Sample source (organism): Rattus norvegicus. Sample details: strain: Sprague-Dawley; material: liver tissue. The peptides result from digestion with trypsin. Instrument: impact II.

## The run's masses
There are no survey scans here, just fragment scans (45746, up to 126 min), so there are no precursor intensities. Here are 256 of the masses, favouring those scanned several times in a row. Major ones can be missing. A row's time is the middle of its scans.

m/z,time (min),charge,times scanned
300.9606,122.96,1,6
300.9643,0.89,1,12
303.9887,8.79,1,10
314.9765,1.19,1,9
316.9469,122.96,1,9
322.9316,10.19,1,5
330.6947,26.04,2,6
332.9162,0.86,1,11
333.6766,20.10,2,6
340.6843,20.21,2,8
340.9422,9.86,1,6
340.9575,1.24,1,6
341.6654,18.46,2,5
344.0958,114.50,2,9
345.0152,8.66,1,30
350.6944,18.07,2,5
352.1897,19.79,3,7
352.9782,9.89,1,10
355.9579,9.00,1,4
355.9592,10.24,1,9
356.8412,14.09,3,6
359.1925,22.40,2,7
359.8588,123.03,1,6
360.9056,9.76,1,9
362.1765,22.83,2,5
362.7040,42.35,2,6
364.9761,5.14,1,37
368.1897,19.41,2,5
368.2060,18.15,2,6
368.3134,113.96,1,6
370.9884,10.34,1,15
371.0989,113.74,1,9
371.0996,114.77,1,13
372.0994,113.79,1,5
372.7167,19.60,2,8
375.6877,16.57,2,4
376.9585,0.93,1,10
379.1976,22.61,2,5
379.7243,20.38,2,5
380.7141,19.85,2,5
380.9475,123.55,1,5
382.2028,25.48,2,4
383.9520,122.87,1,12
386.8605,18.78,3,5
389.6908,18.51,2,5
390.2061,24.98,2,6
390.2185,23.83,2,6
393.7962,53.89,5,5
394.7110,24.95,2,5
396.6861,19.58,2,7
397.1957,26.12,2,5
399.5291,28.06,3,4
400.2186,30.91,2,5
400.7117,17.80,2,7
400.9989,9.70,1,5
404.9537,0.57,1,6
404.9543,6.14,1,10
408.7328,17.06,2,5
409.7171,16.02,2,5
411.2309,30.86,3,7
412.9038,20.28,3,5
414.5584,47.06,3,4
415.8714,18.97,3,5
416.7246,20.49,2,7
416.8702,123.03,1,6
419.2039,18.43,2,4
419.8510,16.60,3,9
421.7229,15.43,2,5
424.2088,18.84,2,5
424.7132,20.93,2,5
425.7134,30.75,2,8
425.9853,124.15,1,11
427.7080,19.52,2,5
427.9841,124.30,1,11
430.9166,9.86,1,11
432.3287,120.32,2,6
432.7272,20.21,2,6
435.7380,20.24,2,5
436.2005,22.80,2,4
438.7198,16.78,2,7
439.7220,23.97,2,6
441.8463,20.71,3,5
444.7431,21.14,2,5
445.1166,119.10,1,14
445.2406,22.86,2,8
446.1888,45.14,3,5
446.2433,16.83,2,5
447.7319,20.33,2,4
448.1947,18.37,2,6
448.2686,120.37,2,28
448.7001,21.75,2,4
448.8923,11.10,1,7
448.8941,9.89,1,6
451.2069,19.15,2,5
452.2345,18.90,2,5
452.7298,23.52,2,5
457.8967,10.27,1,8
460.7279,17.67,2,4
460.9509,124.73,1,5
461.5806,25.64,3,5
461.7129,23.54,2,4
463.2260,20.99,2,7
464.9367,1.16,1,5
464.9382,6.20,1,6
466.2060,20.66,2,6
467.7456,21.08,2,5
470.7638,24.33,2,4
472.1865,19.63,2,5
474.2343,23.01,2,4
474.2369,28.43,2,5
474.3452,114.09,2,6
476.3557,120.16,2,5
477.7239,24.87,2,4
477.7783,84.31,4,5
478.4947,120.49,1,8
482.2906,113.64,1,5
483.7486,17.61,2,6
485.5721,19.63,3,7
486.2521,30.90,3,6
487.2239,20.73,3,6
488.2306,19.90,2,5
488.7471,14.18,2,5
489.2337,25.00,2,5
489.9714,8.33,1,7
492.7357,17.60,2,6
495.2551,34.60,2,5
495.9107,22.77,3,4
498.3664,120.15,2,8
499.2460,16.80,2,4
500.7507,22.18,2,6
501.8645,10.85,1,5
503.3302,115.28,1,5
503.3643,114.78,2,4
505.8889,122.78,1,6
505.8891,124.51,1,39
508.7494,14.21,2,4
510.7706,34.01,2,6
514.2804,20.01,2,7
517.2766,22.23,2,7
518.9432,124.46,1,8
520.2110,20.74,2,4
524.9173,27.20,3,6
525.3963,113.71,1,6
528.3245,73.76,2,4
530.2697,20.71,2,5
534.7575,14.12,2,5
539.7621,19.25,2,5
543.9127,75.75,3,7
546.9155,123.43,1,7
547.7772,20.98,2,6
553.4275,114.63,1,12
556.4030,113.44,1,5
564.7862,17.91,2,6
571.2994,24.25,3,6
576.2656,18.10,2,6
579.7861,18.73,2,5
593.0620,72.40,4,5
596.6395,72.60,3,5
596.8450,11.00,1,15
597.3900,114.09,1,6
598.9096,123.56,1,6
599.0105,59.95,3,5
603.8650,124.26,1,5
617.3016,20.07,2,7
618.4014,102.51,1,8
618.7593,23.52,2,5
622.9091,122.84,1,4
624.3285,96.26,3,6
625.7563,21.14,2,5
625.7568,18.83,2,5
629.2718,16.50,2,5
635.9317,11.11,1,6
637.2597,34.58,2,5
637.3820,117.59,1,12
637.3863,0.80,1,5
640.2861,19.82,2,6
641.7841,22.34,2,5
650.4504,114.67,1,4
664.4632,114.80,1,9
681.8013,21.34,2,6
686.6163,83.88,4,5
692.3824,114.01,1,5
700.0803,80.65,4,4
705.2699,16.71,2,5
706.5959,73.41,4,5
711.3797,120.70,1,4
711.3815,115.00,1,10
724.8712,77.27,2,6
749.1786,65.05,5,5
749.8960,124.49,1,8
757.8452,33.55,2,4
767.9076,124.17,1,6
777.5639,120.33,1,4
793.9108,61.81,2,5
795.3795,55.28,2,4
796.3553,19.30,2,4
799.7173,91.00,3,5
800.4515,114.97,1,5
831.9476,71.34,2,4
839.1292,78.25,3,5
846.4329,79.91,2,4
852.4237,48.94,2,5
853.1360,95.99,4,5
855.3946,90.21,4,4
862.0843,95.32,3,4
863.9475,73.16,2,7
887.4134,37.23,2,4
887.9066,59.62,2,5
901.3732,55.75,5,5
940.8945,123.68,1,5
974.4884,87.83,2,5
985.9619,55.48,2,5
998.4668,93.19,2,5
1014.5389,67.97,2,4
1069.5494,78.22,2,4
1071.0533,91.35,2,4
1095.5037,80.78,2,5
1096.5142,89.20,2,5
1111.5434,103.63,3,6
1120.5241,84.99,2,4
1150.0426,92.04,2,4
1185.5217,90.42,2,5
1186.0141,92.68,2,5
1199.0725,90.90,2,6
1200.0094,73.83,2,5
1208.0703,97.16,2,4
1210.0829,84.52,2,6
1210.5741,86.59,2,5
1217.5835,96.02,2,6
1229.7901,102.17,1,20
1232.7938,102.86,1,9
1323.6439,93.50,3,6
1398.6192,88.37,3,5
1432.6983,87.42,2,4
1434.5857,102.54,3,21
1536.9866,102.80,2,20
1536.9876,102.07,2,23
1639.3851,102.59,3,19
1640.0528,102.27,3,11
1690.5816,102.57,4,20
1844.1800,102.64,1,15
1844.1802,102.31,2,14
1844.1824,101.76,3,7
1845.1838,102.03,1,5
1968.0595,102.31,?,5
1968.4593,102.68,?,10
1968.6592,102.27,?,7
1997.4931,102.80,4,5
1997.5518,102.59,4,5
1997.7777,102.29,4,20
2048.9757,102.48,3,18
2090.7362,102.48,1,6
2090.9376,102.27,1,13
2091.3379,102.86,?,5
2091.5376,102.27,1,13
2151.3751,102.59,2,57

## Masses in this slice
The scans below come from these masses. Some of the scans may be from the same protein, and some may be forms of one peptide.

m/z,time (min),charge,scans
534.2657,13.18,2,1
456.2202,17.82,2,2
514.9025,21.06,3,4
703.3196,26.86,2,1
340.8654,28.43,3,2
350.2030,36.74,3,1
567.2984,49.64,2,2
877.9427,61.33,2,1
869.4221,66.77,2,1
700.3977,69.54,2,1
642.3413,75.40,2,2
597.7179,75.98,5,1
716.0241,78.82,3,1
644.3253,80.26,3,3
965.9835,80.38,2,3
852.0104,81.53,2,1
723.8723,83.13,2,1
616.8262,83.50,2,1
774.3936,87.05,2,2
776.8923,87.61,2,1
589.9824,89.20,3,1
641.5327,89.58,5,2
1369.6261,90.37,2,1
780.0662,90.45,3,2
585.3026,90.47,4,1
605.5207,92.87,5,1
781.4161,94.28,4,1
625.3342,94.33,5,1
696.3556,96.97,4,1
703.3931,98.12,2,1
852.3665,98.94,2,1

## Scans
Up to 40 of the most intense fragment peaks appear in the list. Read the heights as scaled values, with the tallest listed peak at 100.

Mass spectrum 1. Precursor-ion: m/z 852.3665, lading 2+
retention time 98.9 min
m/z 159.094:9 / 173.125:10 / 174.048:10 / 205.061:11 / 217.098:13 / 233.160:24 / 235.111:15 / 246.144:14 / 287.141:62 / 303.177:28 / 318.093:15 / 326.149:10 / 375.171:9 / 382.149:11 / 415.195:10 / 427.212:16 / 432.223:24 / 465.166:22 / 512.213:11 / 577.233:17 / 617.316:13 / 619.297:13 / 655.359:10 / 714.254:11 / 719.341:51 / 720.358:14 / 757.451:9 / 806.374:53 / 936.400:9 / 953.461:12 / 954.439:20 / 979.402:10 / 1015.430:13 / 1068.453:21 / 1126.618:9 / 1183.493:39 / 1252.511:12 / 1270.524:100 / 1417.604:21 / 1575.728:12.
Best hit: [+42.0106]-MLFSDDFSTWEQR (confidence 0.99)
From: Receptor (chemosensory) transporter protein 4 (Rtp4, A0ABK0KWB4)
Identified fragments: immonium W (159.09), b2 (287.14), y2 (303.18), SDD internal (318.09), y3-NH3 (415.20), y3 (432.22), y5 (719.34), y6 (806.37), y7-NH3 (936.40), y7 (953.46), y8 (1068.45), y9 (1183.49), y10-H2O (1252.51), y10 (1270.52), y11 (1417.60)

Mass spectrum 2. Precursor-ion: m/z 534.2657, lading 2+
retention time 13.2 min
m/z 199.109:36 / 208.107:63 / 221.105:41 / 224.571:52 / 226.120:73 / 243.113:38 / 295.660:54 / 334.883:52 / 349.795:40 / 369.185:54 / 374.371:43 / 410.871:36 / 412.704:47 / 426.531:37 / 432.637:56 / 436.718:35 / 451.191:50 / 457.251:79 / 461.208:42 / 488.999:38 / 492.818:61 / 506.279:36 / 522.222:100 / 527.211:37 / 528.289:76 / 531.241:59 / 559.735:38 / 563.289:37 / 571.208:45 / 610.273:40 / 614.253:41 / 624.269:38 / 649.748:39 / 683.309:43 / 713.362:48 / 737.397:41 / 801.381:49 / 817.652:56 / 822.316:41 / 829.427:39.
Best hit: EPQNAAGAPGR (confidence 0.70)
From: small monomeric GTPase (Rab5c, F7ERX6), if the peptide is right
Identified fragments: a2 (199.11), GAP internal (226.12), y9-NH3++ (412.70), b4-H2O (451.19), y5 (457.25), b5-H2O (522.22), y6 (528.29), y8 (713.36)

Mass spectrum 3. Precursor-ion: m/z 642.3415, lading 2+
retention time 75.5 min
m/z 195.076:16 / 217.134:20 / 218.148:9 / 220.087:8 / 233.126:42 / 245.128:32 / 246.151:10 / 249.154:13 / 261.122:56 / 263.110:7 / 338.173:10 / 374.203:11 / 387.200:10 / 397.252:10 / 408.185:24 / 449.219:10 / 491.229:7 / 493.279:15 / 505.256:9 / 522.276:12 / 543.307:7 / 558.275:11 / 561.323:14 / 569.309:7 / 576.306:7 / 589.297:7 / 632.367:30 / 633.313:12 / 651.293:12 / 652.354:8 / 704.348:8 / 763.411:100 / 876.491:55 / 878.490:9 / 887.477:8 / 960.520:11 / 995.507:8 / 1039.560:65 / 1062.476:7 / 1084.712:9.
Best hit: FPYLMATLTAR (confidence 0.85)
From: Thiol S-methyltransferase TMT1B (Tmt1b, Q562C4)
Identified fragments: a2 (217.13), PY-CO internal (233.13), b2 (245.13), y2 (246.15), PY internal (261.12), PYL internal (374.20), b3 (408.19), y5 (561.32), y6 (632.37), y7 (763.41), y8 (876.49), y9 (1039.56)

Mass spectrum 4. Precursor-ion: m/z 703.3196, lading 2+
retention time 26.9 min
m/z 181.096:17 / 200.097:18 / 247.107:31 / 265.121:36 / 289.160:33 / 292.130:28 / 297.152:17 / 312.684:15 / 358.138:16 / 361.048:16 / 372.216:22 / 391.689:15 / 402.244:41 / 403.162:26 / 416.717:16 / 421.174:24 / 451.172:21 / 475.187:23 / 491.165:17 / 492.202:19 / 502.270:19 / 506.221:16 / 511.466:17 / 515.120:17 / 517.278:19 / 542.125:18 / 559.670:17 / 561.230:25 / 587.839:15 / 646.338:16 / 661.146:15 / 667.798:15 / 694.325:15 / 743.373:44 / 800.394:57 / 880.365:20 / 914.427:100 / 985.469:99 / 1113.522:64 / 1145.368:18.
Best hit: EYQANGPEDLNR (confidence 0.99)
From: Destrin (Dstn, Q7M0E3)
Identified fragments: a2 (265.12), y2 (289.16), YQ internal (292.13), y7-H2O++ (391.69), y3 (402.24), b3-H2O (403.16), b3 (421.17), b4-NH3 (475.19), b4 (492.20), y4 (517.28), p-H2O++ (694.33), y6 (743.37), y7 (800.39), y8 (914.43), y9 (985.47), y10 (1113.52)

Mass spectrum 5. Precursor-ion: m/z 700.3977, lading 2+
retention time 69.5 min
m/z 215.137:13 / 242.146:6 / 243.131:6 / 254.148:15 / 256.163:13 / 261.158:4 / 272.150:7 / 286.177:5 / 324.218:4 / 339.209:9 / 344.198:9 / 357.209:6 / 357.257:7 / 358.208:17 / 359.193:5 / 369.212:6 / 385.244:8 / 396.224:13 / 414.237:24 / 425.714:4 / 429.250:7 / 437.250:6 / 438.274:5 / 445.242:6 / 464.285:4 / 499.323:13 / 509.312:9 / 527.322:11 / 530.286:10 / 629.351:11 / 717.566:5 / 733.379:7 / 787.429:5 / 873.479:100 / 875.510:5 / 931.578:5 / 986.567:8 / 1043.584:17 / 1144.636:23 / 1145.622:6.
Best hit: AALTGLPFVTAPNK (confidence 0.99)
From: Fumarate hydratase, mitochondrial (Fh, P14408)
Identified fragments: LT internal (215.14), b3 (256.16), y2 (261.16), ALT internal (286.18), b4-H2O (339.21), PFV internal (344.20), b4 (357.21), y3 (358.21), TGLP internal (369.21), LTGL internal (385.24), b5-H2O (396.22), b5 (414.24), y4 (429.25), y8++ (437.25), PFVT internal (445.24), a6 (499.32), b6-H2O (509.31), b6 (527.32), y5 (530.29), y6 (629.35), y8 (873.48), y9 (986.57), y10 (1043.58), y11 (1144.64)

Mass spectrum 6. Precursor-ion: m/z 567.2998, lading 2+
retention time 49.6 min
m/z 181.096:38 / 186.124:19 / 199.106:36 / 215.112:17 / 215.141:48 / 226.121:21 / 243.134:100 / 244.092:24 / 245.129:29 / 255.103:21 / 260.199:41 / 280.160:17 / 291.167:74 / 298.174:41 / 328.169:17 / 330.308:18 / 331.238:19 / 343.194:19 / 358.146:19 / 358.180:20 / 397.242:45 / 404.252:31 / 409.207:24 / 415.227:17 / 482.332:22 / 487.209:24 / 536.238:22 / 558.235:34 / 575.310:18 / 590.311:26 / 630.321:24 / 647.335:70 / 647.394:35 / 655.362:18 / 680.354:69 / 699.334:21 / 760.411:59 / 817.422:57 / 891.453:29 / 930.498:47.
Best hit: IEMLGGELGSK (confidence 0.90)
From: Fumarate hydratase, mitochondrial (Fh, P14408)
Identified fragments: a2 (215.14), b2 (243.13), GGE internal (244.09), y3 (291.17), y4 (404.25), y6 (590.31), y7-NH3 (630.32), y7 (647.34), y8 (760.41), y9 (891.45)

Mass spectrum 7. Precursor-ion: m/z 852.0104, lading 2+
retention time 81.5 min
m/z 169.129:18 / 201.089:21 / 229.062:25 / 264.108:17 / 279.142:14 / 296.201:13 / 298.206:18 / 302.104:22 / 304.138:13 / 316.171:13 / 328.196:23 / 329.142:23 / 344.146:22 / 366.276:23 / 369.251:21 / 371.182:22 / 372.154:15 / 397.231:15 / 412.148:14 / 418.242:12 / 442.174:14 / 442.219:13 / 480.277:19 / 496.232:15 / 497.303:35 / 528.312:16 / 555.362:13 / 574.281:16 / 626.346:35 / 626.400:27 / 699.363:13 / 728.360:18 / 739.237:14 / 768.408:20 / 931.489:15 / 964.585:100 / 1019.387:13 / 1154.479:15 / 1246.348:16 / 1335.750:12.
Best hit: LALAQEILPQAPIAVR (confidence 0.65)
From: Enoyl Coenzyme A hydratase domain containing 2 (Predicted), isoform CRA_a (Echdc2, A6JYU2), if the peptide is right
Identified fragments: y3-NH3 (328.20), AQE internal (329.14), b4 (369.25), b5-NH3 (480.28), b5 (497.30), y5 (555.36), b6 (626.35), y6 (626.40), y9 (964.59)

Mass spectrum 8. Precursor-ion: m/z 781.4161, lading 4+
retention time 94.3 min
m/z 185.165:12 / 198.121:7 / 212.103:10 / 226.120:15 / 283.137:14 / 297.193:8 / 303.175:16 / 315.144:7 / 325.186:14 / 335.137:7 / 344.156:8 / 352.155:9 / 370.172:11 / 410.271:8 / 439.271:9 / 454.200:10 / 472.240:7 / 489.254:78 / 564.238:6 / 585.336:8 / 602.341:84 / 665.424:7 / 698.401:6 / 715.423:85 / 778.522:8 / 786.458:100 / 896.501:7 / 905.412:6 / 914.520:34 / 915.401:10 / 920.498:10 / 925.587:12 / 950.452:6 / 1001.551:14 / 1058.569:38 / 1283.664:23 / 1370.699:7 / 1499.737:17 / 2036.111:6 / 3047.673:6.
Best hit: VLKPGGLLFFWEHVSEPQGSQALLWQR (confidence 0.99)
From: Thiol S-methyltransferase TMT1B (Tmt1b, Q562C4)
Identified fragments: a2 (185.17), PGG internal (212.10), PQG internal (283.14), y2 (303.18), WQ internal (315.14), PGGL internal (325.19), GSQA internal (344.16), PQGS internal (370.17), y3 (489.25), PGGLLF internal (585.34), y4 (602.34), b7 (665.42), y5-NH3 (698.40), y5 (715.42), b8 (778.52), y6 (786.46), y7 (914.52), b16++ (920.50), b9 (925.59), y8 (1001.55), y9 (1058.57), y11 (1283.66), y13 (1499.74)

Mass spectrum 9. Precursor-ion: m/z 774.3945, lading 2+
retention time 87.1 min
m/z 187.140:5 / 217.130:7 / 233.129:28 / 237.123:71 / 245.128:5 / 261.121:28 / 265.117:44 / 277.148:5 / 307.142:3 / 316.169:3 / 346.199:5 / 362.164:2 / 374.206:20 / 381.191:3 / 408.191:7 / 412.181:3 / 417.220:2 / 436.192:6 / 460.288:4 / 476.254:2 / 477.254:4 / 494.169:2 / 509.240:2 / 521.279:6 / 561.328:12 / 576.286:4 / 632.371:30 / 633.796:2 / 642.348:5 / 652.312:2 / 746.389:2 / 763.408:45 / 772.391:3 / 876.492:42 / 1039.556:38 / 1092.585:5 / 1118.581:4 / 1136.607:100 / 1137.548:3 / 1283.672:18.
Against scan 3, the neutral mass is about 264.11 Da heavier. Shared peaks include that scan's y5, y6, y7, y8 and y9. Shifted by that mass: scan 3's b2 to 509.24 (b4 here).
Best hit: TYFPYLMATLTAR (confidence 0.99)
From: Thiol S-methyltransferase TMT1B (Tmt1b, Q562C4)
Identified fragments: FP-CO internal (217.13), PY-CO internal (233.13), a2 (237.12), FP internal (245.13), PY internal (261.12), b2 (265.12), LMA internal (316.17), PYL internal (374.21), YFP internal (408.19), b3 (412.18), y4 (460.29), b4 (509.24), y5 (561.33), y6 (632.37), y11++ (642.35), y7-NH3 (746.39), y7 (763.41), y8 (876.49), y9 (1039.56), y10-H2O (1118.58), y10 (1136.61), y11 (1283.67)

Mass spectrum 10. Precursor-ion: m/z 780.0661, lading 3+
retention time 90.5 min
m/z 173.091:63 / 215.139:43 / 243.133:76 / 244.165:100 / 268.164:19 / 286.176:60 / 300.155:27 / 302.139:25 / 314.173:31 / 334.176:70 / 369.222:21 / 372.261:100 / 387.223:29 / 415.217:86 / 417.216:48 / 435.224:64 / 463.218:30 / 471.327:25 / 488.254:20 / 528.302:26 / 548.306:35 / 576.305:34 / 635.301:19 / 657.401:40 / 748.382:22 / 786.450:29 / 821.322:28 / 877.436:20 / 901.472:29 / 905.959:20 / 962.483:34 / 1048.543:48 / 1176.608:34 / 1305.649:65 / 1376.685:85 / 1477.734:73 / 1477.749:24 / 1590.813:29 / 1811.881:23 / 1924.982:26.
Best hit: TAIELGYLTAEQFDEWVKPK (confidence 0.99)
From: Fumarate hydratase, mitochondrial (Fh, P14408)
Identified fragments: b2 (173.09), LT internal (215.14), IE internal (243.13), y2 (244.17), b3-H2O (268.16), b3 (286.18), ELG internal (300.16), AIE internal (314.17), LGY internal (334.18), y3 (372.26), a4 (387.22), b4 (415.22), GYLT internal (435.22), ELGY internal (463.22), y4 (471.33), b5 (528.30), y5 (657.40), b7 (748.38), y6 (786.45), y14++ (877.44), y7 (901.47), y15++ (905.96), y16++ (962.48), y8 (1048.54), y9 (1176.61), y10 (1305.65), y11 (1376.69), y12 (1477.73), y13 (1590.81)

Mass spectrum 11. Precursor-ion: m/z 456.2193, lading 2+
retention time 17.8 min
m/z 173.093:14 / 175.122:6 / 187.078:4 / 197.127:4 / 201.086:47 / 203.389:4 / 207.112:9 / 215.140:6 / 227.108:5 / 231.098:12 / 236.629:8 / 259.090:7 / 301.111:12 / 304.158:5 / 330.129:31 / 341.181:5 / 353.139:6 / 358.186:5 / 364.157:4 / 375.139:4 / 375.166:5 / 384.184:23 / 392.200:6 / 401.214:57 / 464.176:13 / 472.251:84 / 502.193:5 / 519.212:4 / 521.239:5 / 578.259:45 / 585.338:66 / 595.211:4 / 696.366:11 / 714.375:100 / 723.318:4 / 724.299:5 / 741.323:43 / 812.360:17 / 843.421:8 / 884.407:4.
Best hit: VAYGENMK (confidence 0.99)
From: Thiol S-methyltransferase TMT1B (Tmt1b, Q562C4)
Identified fragments: y3-NH3 (375.17), y3 (392.20), y4 (521.24), y5 (578.26), y6-H2O (723.32), y6-NH3 (724.30), y6 (741.32), y7 (812.36)

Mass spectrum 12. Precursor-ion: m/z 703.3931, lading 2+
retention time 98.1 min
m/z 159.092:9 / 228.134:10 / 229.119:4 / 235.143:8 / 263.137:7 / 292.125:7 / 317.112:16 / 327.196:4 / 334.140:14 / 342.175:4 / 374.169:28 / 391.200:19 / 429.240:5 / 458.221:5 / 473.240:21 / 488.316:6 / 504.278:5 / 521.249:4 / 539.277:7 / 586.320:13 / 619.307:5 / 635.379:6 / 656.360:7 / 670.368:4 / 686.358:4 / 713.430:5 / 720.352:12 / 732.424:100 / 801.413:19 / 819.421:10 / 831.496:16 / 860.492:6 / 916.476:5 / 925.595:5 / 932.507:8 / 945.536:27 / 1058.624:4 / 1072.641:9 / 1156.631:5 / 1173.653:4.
Best hit: VLKPGGLLFFWE (confidence 0.50)
From: Thiol S-methyltransferase TMT1B (Tmt1b, Q562C4), if the peptide is right
Identified fragments: immonium W (159.09), y2 (334.14), b9 (925.60), b10 (1072.64)

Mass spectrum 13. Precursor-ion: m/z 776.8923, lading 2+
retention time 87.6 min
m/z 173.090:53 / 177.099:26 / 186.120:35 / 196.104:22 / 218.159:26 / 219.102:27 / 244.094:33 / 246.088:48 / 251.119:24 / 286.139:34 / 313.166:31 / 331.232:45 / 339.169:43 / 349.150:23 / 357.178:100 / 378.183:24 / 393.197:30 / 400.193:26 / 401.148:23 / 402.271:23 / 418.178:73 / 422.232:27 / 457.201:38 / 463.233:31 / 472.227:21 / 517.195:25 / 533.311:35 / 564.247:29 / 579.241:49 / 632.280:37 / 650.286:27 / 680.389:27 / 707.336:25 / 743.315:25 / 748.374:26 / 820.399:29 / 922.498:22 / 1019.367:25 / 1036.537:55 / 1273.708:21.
Best hit: TAMNVNEIFMAIAK (confidence 0.99)
From: small monomeric GTPase (Rab5c, F7ERX6)
Identified fragments: b2 (173.09), y3 (331.23), NEI internal (357.18), b4-NH3 (401.15), y4 (402.27), b4 (418.18), NVNE internal (457.20), IFMA internal (463.23), y5 (533.31), y6 (680.39), b7-NH3 (743.32), y8 (922.50), y9 (1036.54)

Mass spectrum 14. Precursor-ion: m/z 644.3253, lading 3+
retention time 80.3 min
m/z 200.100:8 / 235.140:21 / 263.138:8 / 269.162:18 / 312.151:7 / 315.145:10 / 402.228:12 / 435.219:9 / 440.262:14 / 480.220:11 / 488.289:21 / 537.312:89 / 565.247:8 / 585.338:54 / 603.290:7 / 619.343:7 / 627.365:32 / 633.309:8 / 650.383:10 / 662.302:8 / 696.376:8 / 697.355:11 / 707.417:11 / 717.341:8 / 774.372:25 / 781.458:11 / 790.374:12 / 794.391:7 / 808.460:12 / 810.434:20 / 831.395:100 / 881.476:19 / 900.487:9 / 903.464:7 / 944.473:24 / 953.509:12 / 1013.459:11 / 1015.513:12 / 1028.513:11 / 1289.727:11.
Best hit: AQFSEVQLEWQPPPFK (confidence 0.90)
From: Thiol S-methyltransferase TMT1B (Tmt1b, Q562C4)
Identified fragments: b2 (200.10), y4 (488.29), y5 (585.34), b6 (662.30), y6-NH3 (696.38), b7 (790.37), b8 (903.46), y8 (1028.51)

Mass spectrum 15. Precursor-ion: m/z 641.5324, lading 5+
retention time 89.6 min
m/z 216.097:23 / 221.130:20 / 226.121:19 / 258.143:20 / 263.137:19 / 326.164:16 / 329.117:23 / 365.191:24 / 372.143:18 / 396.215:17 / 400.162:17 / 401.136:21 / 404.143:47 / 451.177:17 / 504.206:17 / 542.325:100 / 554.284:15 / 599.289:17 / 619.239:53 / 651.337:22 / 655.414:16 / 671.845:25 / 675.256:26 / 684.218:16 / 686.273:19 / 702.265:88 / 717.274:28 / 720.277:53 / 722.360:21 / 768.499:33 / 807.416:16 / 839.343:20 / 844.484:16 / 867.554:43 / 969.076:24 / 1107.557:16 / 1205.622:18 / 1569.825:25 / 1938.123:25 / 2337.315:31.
Best hit: SQSSNDTFPTAMHIAAALEVHQVLLPGLQK (confidence 0.90)
From: Fumarate hydratase, mitochondrial (Fh, P14408)
Identified fragments: b2 (216.10), y2-NH3 (258.14), VHQ internal (365.19), SSND internal (404.14), b5 (504.21), y5 (542.33), b6 (619.24), y6 (655.41), b7-H2O (702.27), b7 (720.28), y7 (768.50), y8 (867.55), y18++ (969.08), y22 (2337.32)

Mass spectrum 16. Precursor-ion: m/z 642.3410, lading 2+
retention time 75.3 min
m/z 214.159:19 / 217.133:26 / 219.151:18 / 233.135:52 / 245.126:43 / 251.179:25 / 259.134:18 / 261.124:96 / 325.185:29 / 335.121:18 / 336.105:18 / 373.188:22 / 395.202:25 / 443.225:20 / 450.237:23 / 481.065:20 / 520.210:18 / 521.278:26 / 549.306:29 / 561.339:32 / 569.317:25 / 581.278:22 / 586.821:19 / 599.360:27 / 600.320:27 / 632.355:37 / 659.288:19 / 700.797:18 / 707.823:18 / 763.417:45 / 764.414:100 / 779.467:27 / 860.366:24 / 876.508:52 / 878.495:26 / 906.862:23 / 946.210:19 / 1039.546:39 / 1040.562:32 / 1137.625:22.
The same precursor as scan 3 and at about the same time. The peaks in common include scan 3's b2, y7, y8 and y9.
Best hit: FPYLMATLTAR (confidence 0.65)
From: Thiol S-methyltransferase TMT1B (Tmt1b, Q562C4), if the peptide is right
Identified fragments: a2 (217.13), b2 (245.13), b4 (521.28), y5 (561.34), y7 (763.42), y8 (876.51), y9 (1039.55)

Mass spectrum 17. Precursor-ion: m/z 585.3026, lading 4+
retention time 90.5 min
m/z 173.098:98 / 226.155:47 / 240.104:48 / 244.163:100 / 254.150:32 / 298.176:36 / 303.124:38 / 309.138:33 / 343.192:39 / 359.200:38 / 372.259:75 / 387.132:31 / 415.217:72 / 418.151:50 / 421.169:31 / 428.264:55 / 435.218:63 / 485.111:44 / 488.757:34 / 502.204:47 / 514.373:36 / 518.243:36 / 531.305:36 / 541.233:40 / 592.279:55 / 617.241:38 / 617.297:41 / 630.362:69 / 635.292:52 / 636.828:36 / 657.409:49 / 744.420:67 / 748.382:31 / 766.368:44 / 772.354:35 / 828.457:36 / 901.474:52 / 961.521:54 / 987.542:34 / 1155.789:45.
Same neutral mass as scan 10, at another charge and at about the same time. The peaks in common include that scan's b4, b7, y2, y3, y5 and y7.
Best hit: TAIELGYLTAEQFDEWVKPK (confidence 0.90)
From: Fumarate hydratase, mitochondrial (Fh, P14408)
Identified fragments: y2-H2O (226.16), y2 (244.16), y3 (372.26), b4 (415.22), y5 (657.41), b7 (748.38), y7 (901.47)

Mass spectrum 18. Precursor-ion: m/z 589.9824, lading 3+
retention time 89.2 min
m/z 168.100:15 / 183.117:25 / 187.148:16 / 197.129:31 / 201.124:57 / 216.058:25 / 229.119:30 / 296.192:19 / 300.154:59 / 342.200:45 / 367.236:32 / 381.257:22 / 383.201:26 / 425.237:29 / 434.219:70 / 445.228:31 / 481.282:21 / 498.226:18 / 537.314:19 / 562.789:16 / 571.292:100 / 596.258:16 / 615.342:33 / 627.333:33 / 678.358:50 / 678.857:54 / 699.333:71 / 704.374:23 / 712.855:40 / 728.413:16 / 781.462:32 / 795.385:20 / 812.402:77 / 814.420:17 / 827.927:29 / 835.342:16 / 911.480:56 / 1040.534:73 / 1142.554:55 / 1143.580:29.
Best hit: LDLATLTEVLQHQMR (confidence 0.99)
From: Arylamine N-acetyltransferase 1 (Nat1, P50297)
Identified fragments: a2 (201.12), b2 (229.12), DLA internal (300.15), b3 (342.20), y3 (434.22), TLTE internal (445.23), y9-NH3++ (562.79), y9++ (571.29), y11++ (678.36), y11++ isotope (678.86), y5 (699.33), b7 (728.41), y6-NH3 (795.39), y14++ (827.93), y7 (911.48), y8 (1040.53)

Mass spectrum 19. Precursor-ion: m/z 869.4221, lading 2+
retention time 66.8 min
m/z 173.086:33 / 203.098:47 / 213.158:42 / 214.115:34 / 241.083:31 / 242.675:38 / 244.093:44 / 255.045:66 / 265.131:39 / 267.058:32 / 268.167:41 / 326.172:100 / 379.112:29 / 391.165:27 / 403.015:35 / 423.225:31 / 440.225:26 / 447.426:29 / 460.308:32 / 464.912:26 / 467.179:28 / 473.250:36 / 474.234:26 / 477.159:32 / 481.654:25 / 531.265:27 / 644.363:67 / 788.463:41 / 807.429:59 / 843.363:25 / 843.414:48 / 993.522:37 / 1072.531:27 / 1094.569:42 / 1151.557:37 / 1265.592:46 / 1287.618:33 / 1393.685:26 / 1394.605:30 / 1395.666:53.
Best hit: LTEENGTWYLDQIR (confidence 0.90)
From: Arylamine N-acetyltransferase 1 (Nat1, P50297) (or a close relative)
Identified fragments: b3-H2O (326.17), y5 (644.36), y6 (807.43), y7 (993.52), y8 (1094.57)

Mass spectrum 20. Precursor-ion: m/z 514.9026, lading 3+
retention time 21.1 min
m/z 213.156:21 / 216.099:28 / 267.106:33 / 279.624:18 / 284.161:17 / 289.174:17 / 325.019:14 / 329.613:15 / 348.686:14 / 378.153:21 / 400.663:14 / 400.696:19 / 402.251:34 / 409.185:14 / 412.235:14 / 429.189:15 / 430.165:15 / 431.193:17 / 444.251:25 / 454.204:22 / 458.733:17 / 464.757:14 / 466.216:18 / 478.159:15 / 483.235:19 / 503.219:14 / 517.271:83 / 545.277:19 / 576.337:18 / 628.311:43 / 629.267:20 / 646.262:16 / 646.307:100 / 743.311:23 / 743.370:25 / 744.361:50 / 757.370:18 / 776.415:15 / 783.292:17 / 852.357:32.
Against scan 4, the neutral mass is about 137.06 Da heavier. Shared peaks include scan 4's y3, y4 and y6. Shifted by that mass: scan 4's b4 to 629.27 (b5 here).
Best hit: HEYQANGPEDLNR (confidence 0.99)
From: Destrin (Dstn, Q7M0E3)
Identified fragments: b2 (267.11), b4++ (279.62), b7++ (400.66), y7++ (400.70), y3 (402.25), b3 (430.17), y4 (517.27), y5-H2O (628.31), b5 (629.27), y5 (646.31), b6 (743.31), y6 (743.37), b7-NH3 (783.29)

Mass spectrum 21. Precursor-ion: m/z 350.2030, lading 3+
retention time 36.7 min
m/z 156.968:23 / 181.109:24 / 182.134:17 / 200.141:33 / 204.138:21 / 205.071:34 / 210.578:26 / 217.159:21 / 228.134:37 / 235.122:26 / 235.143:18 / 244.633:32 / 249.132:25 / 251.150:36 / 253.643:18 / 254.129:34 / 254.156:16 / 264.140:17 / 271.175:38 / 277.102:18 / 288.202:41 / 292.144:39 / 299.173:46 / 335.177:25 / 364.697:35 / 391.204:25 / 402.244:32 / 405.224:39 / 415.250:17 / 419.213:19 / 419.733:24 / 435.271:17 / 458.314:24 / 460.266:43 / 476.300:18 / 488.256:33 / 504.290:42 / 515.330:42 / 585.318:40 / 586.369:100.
Best hit: LPVGPHIMGK (confidence 0.45)
From: Thiol S-methyltransferase TMT1B (Tmt1b, Q562C4), if the peptide is right
Identified fragments: y3 (335.18), y8++ (419.73), y5 (585.32)

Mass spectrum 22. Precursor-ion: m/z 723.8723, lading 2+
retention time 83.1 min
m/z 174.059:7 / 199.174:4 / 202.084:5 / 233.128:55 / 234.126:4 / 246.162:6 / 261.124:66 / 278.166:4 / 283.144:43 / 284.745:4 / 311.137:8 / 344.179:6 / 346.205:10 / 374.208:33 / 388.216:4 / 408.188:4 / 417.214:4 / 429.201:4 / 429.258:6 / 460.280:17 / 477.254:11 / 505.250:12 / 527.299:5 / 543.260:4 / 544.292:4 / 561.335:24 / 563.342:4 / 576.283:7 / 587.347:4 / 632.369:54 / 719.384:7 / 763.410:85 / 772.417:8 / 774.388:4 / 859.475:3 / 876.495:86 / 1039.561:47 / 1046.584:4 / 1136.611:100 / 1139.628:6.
Relative to scan 9, this peptide measures about 101.04 Da lighter. Shared peaks include that scan's y4, y5, y6, y7, y8, y9 and y10. Shifted by that mass: scan 9's b3 to 311.14 (b2 here), b4 to 408.19 (b3 here).
Best hit: YFPYLMATLTAR (confidence 0.99)
From: Thiol S-methyltransferase TMT1B (Tmt1b, Q562C4)
Identified fragments: PY-CO internal (233.13), PY internal (261.12), a2 (283.14), b2 (311.14), PYL internal (374.21), b3 (408.19), LMAT internal (417.21), y4 (460.28), y5 (561.34), PYLMA internal (576.28), y6 (632.37), y7 (763.41), y8-NH3 (859.48), y8 (876.50), y9 (1039.56), y10 (1136.61)

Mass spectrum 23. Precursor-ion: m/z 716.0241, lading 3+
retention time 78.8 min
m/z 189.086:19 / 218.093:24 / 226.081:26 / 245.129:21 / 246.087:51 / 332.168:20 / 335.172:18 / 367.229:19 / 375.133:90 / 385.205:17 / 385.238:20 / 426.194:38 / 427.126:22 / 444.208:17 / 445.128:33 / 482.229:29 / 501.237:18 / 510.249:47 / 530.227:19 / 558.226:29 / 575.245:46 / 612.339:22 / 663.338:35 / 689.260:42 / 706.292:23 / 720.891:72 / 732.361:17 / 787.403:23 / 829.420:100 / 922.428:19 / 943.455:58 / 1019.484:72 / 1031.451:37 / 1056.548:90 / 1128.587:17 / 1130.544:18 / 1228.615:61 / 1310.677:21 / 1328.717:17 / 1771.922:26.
Best hit: MNESLMLVTALNPHIGYDK (confidence 0.99)
From: Fumarate hydratase, mitochondrial (Fh, P14408)
Identified fragments: a2 (218.09), LM internal (245.13), b2 (246.09), b3 (375.13), NESL internal (444.21), b4-NH3 (445.13), y4 (482.23), b5-NH3 (558.23), b5 (575.25), b6-NH3 (689.26), b6 (706.29), y13++ (720.89), y6 (732.36), y7 (829.42), y8 (943.46), b9 (1019.48), y9 (1056.55), y11 (1228.62), y12-NH3 (1310.68), y16 (1771.92)

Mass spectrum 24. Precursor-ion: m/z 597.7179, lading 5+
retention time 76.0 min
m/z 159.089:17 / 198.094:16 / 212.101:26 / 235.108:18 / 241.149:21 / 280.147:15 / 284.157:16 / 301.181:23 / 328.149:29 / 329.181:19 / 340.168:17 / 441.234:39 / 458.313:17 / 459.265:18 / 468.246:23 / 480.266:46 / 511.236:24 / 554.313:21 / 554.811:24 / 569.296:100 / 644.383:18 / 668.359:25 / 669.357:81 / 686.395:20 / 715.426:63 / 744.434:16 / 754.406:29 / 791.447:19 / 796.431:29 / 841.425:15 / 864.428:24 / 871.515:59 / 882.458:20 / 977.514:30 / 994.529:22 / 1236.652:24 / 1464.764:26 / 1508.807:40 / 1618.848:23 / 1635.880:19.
Best hit: TPEIQVQALTGPNQGITEILMNRPHAR (confidence 0.90)
From: Enoyl Coenzyme A hydratase domain containing 2 (Predicted), isoform CRA_a (Echdc2, A6JYU2)
Identified fragments: PN internal (212.10), b3 (328.15), b4 (441.23), PEIQ internal (468.25), y4 (480.27), y9++ (554.31), y9++ isotope (554.81), b5 (569.30), b6 (668.36), y11++ (669.36), y13++ (754.41), b7 (796.43), y7-NH3 (864.43), y8-NH3 (977.51), y8 (994.53), y10 (1236.65), y14-NH3 (1618.85), y14 (1635.88)

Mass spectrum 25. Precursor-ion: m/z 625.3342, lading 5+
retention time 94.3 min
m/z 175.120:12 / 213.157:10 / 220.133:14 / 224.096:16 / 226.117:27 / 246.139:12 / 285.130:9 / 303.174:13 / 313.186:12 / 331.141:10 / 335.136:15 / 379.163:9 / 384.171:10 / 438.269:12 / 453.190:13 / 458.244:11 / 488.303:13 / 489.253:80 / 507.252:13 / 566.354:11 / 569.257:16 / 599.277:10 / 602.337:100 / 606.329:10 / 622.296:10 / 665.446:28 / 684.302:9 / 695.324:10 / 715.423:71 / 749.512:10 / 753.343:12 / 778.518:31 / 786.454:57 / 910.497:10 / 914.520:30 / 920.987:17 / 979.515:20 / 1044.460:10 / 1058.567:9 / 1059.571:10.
The same neutral mass as scan 8, at another charge and at about the same time. Shared peaks include that scan's b8, y2, y3, y4, y5, y6, y7 and y9.
Best hit: VLKPGGLLFFWEHVSEPQGSQALLWQR (confidence 0.90)
From: Thiol S-methyltransferase TMT1B (Tmt1b, Q562C4)
Identified fragments: y1 (175.12), b2 (213.16), PQ internal (226.12), y2 (303.17), QAL internal (313.19), PGGLL internal (438.27), y3 (489.25), y4 (602.34), b7 (665.45), y5 (715.42), b8 (778.52), y6 (786.45), y7 (914.52), y9 (1058.57), y9 isotope (1059.57)

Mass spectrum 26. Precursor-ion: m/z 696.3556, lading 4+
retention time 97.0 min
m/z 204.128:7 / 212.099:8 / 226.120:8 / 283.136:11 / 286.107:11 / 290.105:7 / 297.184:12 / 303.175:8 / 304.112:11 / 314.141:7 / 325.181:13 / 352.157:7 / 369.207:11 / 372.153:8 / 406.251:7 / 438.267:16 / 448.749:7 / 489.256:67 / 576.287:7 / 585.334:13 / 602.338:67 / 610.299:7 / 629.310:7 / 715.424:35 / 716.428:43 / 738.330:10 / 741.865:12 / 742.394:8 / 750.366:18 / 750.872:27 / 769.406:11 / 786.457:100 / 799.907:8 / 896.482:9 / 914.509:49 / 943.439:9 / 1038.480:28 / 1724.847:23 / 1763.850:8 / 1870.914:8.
Compared with scan 25, this peptide measures about 340.24 Da lighter. Recurring here: scan 25's y2, y3, y4, y5, y6 and y7. Shifted by that mass: scan 25's b8 to 438.27 (b5 here).
Best hit: PGGLLFFWEHVSEPQGSQALLWQR (confidence 0.99)
From: Thiol S-methyltransferase TMT1B (Tmt1b, Q562C4)
Identified fragments: b3 (212.10), PQG internal (283.14), y2 (303.18), b4 (325.18), b5 (438.27), y3 (489.26), b6 (585.33), y4 (602.34), y5 (715.42), y13-NH3++ (741.87), b13++ (750.37), b13++ isotope (750.87), y6 (786.46), y14++ (799.91), y7 (914.51), b15 (1724.85), b16-H2O (1763.85)

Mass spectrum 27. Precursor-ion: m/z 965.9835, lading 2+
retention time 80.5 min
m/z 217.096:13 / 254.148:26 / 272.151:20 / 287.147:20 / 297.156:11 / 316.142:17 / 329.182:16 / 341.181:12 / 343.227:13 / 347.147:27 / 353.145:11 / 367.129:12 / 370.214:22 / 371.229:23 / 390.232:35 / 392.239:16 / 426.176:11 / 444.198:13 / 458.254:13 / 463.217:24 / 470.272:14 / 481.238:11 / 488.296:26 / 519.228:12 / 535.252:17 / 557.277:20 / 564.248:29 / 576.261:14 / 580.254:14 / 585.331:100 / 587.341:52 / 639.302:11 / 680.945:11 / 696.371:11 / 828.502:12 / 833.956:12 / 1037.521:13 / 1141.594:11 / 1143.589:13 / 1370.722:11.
Best hit: AQFSEVQLEWQPPPFK (confidence 0.60)
From: Thiol S-methyltransferase TMT1B (Tmt1b, Q562C4), if the peptide is right
Identified fragments: y4 (488.30), y5 (585.33), y6-NH3 (696.37), y9 (1141.59)

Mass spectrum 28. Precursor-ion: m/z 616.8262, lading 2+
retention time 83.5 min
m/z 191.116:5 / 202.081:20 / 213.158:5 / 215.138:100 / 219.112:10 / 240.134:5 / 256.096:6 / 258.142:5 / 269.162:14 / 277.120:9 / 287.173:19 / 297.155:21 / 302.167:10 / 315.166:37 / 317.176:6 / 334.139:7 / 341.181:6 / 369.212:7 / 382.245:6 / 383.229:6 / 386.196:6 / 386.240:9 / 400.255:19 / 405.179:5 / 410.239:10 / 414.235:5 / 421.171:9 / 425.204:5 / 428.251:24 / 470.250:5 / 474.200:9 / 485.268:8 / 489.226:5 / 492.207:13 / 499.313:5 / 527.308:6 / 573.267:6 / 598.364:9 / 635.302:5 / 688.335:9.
Best hit: GGSLIVAFEGSPV (confidence 0.99)
From: Destrin (Dstn, Q7M0E3)
Identified fragments: AF-CO internal (191.12), b3 (202.08), IV internal (213.16), y2 (215.14), AF internal (219.11), GSL-H2O internal (240.13), GSL internal (258.14), a4 (287.17), b4-H2O (297.16), y3 (302.17), b4 (315.17), FEG internal (334.14), y4-H2O (341.18), a5 (400.26), AFEG internal (405.18), b5-H2O (410.24), FEGS internal (421.17), b5 (428.25), b6 (527.31), b7 (598.36), y6 (635.30), y7-H2O (688.34)

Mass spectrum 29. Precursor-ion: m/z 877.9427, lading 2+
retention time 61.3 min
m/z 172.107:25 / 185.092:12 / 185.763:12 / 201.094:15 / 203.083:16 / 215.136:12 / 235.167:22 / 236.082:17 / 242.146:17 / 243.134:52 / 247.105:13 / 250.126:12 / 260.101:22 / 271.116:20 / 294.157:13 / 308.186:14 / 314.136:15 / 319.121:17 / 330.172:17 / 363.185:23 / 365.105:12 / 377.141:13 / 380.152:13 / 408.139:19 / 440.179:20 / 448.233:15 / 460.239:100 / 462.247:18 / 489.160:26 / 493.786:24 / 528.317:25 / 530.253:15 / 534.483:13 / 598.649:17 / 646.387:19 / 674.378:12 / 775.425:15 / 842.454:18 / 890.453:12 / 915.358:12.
Best hit: IEYDTFGELKVPTDK (confidence 0.90)
From: Fumarate hydratase, mitochondrial (Fh, P14408)
Identified fragments: a2 (215.14), b2 (243.13), PTD internal (314.14), y3 (363.19), EYD internal (408.14), y4 (460.24), y9++ (493.79)

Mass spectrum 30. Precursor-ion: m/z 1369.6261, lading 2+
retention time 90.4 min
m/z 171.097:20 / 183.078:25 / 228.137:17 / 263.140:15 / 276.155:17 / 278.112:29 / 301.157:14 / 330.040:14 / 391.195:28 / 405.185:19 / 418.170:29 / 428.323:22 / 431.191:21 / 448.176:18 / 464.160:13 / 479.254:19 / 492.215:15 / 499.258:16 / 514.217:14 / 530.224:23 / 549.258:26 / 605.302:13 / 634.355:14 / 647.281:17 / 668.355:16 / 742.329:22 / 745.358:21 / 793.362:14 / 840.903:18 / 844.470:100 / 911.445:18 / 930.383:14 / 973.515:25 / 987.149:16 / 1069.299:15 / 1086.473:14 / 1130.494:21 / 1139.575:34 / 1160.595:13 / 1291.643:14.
Best hit: NYIVDSAYGSSYQMWEPLELTSGK (confidence 0.60)
From: Arylamine N-acetyltransferase 1 (Nat1, P50297), if the peptide is right
Identified fragments: b2 (278.11), b3 (391.20), y8 (844.47), y9 (973.52)

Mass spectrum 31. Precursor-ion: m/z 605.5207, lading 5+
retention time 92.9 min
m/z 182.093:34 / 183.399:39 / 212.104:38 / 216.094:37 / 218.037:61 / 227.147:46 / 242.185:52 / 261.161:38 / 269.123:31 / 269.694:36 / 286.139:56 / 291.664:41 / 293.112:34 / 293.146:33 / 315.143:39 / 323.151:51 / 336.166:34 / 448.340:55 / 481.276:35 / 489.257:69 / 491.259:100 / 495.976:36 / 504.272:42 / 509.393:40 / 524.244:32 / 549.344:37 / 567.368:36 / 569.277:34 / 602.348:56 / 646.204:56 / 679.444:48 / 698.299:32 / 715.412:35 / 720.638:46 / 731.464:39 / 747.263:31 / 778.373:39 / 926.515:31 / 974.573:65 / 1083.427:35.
Against scan 25, this peptide measures about 99.07 Da lighter. The peaks in common include that scan's y3, y4 and y5. Moved by the same mass: scan 25's b8 to 679.44 (b7 here).
Best hit: LKPGGLLFFWEHVSEPQGSQALLWQR (confidence 0.60)
From: Thiol S-methyltransferase TMT1B (Tmt1b, Q562C4), if the peptide is right
Identified fragments: b5++ (227.15), b2 (242.19), y3 (489.26), b6-NH3 (549.34), y4 (602.35), b7 (679.44), y5 (715.41)

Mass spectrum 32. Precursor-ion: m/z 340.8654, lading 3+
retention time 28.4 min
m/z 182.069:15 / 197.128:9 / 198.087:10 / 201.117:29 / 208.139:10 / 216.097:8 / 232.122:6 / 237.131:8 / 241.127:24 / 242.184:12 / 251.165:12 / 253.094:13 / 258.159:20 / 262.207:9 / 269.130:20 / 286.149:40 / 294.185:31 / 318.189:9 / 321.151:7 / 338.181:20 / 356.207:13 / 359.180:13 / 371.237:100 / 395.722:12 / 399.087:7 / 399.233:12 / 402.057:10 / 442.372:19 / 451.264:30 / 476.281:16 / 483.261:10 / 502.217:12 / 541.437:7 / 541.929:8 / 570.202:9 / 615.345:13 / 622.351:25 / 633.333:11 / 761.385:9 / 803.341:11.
Best hit: RELFSQIK (confidence 0.95)
From: Thiol S-methyltransferase TMT1B (Tmt1b, Q562C4)
Identified fragments: y2-H2O (242.18), a2 (258.16), b2 (286.15), a3 (371.24), b3 (399.23), y5 (622.35), b5 (633.33), b6 (761.39)

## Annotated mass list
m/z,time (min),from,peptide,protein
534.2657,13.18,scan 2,EPQNAAGAPGR (uncertain),"Rab5c, if the peptide is right"
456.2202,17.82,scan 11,VAYGENMK,Tmt1b
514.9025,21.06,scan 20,HEYQANGPEDLNR,Dstn
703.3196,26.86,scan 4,EYQANGPEDLNR,Dstn
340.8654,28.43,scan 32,RELFSQIK,Tmt1b
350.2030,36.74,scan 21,LPVGPHIMGK (only a guess),"Tmt1b, if the peptide is right"
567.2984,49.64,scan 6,IEMLGGELGSK,Fh
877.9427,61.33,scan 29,IEYDTFGELKVPTDK,Fh
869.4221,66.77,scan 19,LTEENGTWYLDQIR,Nat1 (or a close relative)
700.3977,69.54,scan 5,AALTGLPFVTAPNK,Fh
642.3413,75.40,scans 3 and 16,FPYLMATLTAR,Tmt1b
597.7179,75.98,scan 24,TPEIQVQALTGPNQGITEILMNRPHAR,Echdc2
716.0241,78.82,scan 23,MNESLMLVTALNPHIGYDK,Fh
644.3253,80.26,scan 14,AQFSEVQLEWQPPPFK,Tmt1b
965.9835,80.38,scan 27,AQFSEVQLEWQPPPFK (uncertain),"Tmt1b, if the peptide is right"
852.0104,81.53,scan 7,LALAQEILPQAPIAVR (uncertain),"Echdc2, if the peptide is right"
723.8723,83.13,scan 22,YFPYLMATLTAR,Tmt1b
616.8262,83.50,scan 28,GGSLIVAFEGSPV,Dstn
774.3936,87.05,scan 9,TYFPYLMATLTAR,Tmt1b
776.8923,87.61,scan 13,TAMNVNEIFMAIAK,Rab5c
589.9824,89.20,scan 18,LDLATLTEVLQHQMR,Nat1
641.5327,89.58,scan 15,SQSSNDTFPTAMHIAAALEVHQVLLPGLQK,Fh
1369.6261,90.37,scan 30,NYIVDSAYGSSYQMWEPLELTSGK (uncertain),"Nat1, if the peptide is right"
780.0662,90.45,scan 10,TAIELGYLTAEQFDEWVKPK,Fh
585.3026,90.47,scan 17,TAIELGYLTAEQFDEWVKPK,Fh
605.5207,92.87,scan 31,LKPGGLLFFWEHVSEPQGSQALLWQR (uncertain),"Tmt1b, if the peptide is right"
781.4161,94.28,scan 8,VLKPGGLLFFWEHVSEPQGSQALLWQR,Tmt1b
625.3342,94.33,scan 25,VLKPGGLLFFWEHVSEPQGSQALLWQR,Tmt1b
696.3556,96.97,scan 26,PGGLLFFWEHVSEPQGSQALLWQR,Tmt1b
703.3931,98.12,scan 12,VLKPGGLLFFWE (uncertain),"Tmt1b, if the peptide is right"
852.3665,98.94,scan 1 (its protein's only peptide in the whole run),[+42.0106]-MLFSDDFSTWEQR,Rtp4 (rests on one peptide)

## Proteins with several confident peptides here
- Scans 3, 8, 9, 11, 14, 22, 25, 26 and 32: 8 peptides of Thiol S-methyltransferase TMT1B (Tmt1b, Q562C4). These scans cover residues 34-46, 56-63, 124-131, 163-189 and 215-230 of its 244 residues. Scans 12, 16, 21, 27 and 31 may belong here too.
- Scans 4, 20 and 28: 3 peptides of Destrin (Dstn, Q7M0E3). These scans cover residues 133-145 and 153-165 of its 165 residues.
- Scans 5, 6, 10, 15, 17, 23 and 29: 6 peptides of Fumarate hydratase, mitochondrial (Fh, P14408). These scans cover residues 49-63, 159-169, 181-210, 295-308, 446-464 and 482-501 of its 507 residues.
- Scans 18 and 19: 2 peptides of Arylamine N-acetyltransferase 1 (Nat1, P50297). These scans cover residues 19-33 and 152-165 of its 290 residues. 1 of the peptides could also come from a close relative. Scan 30 may belong here too.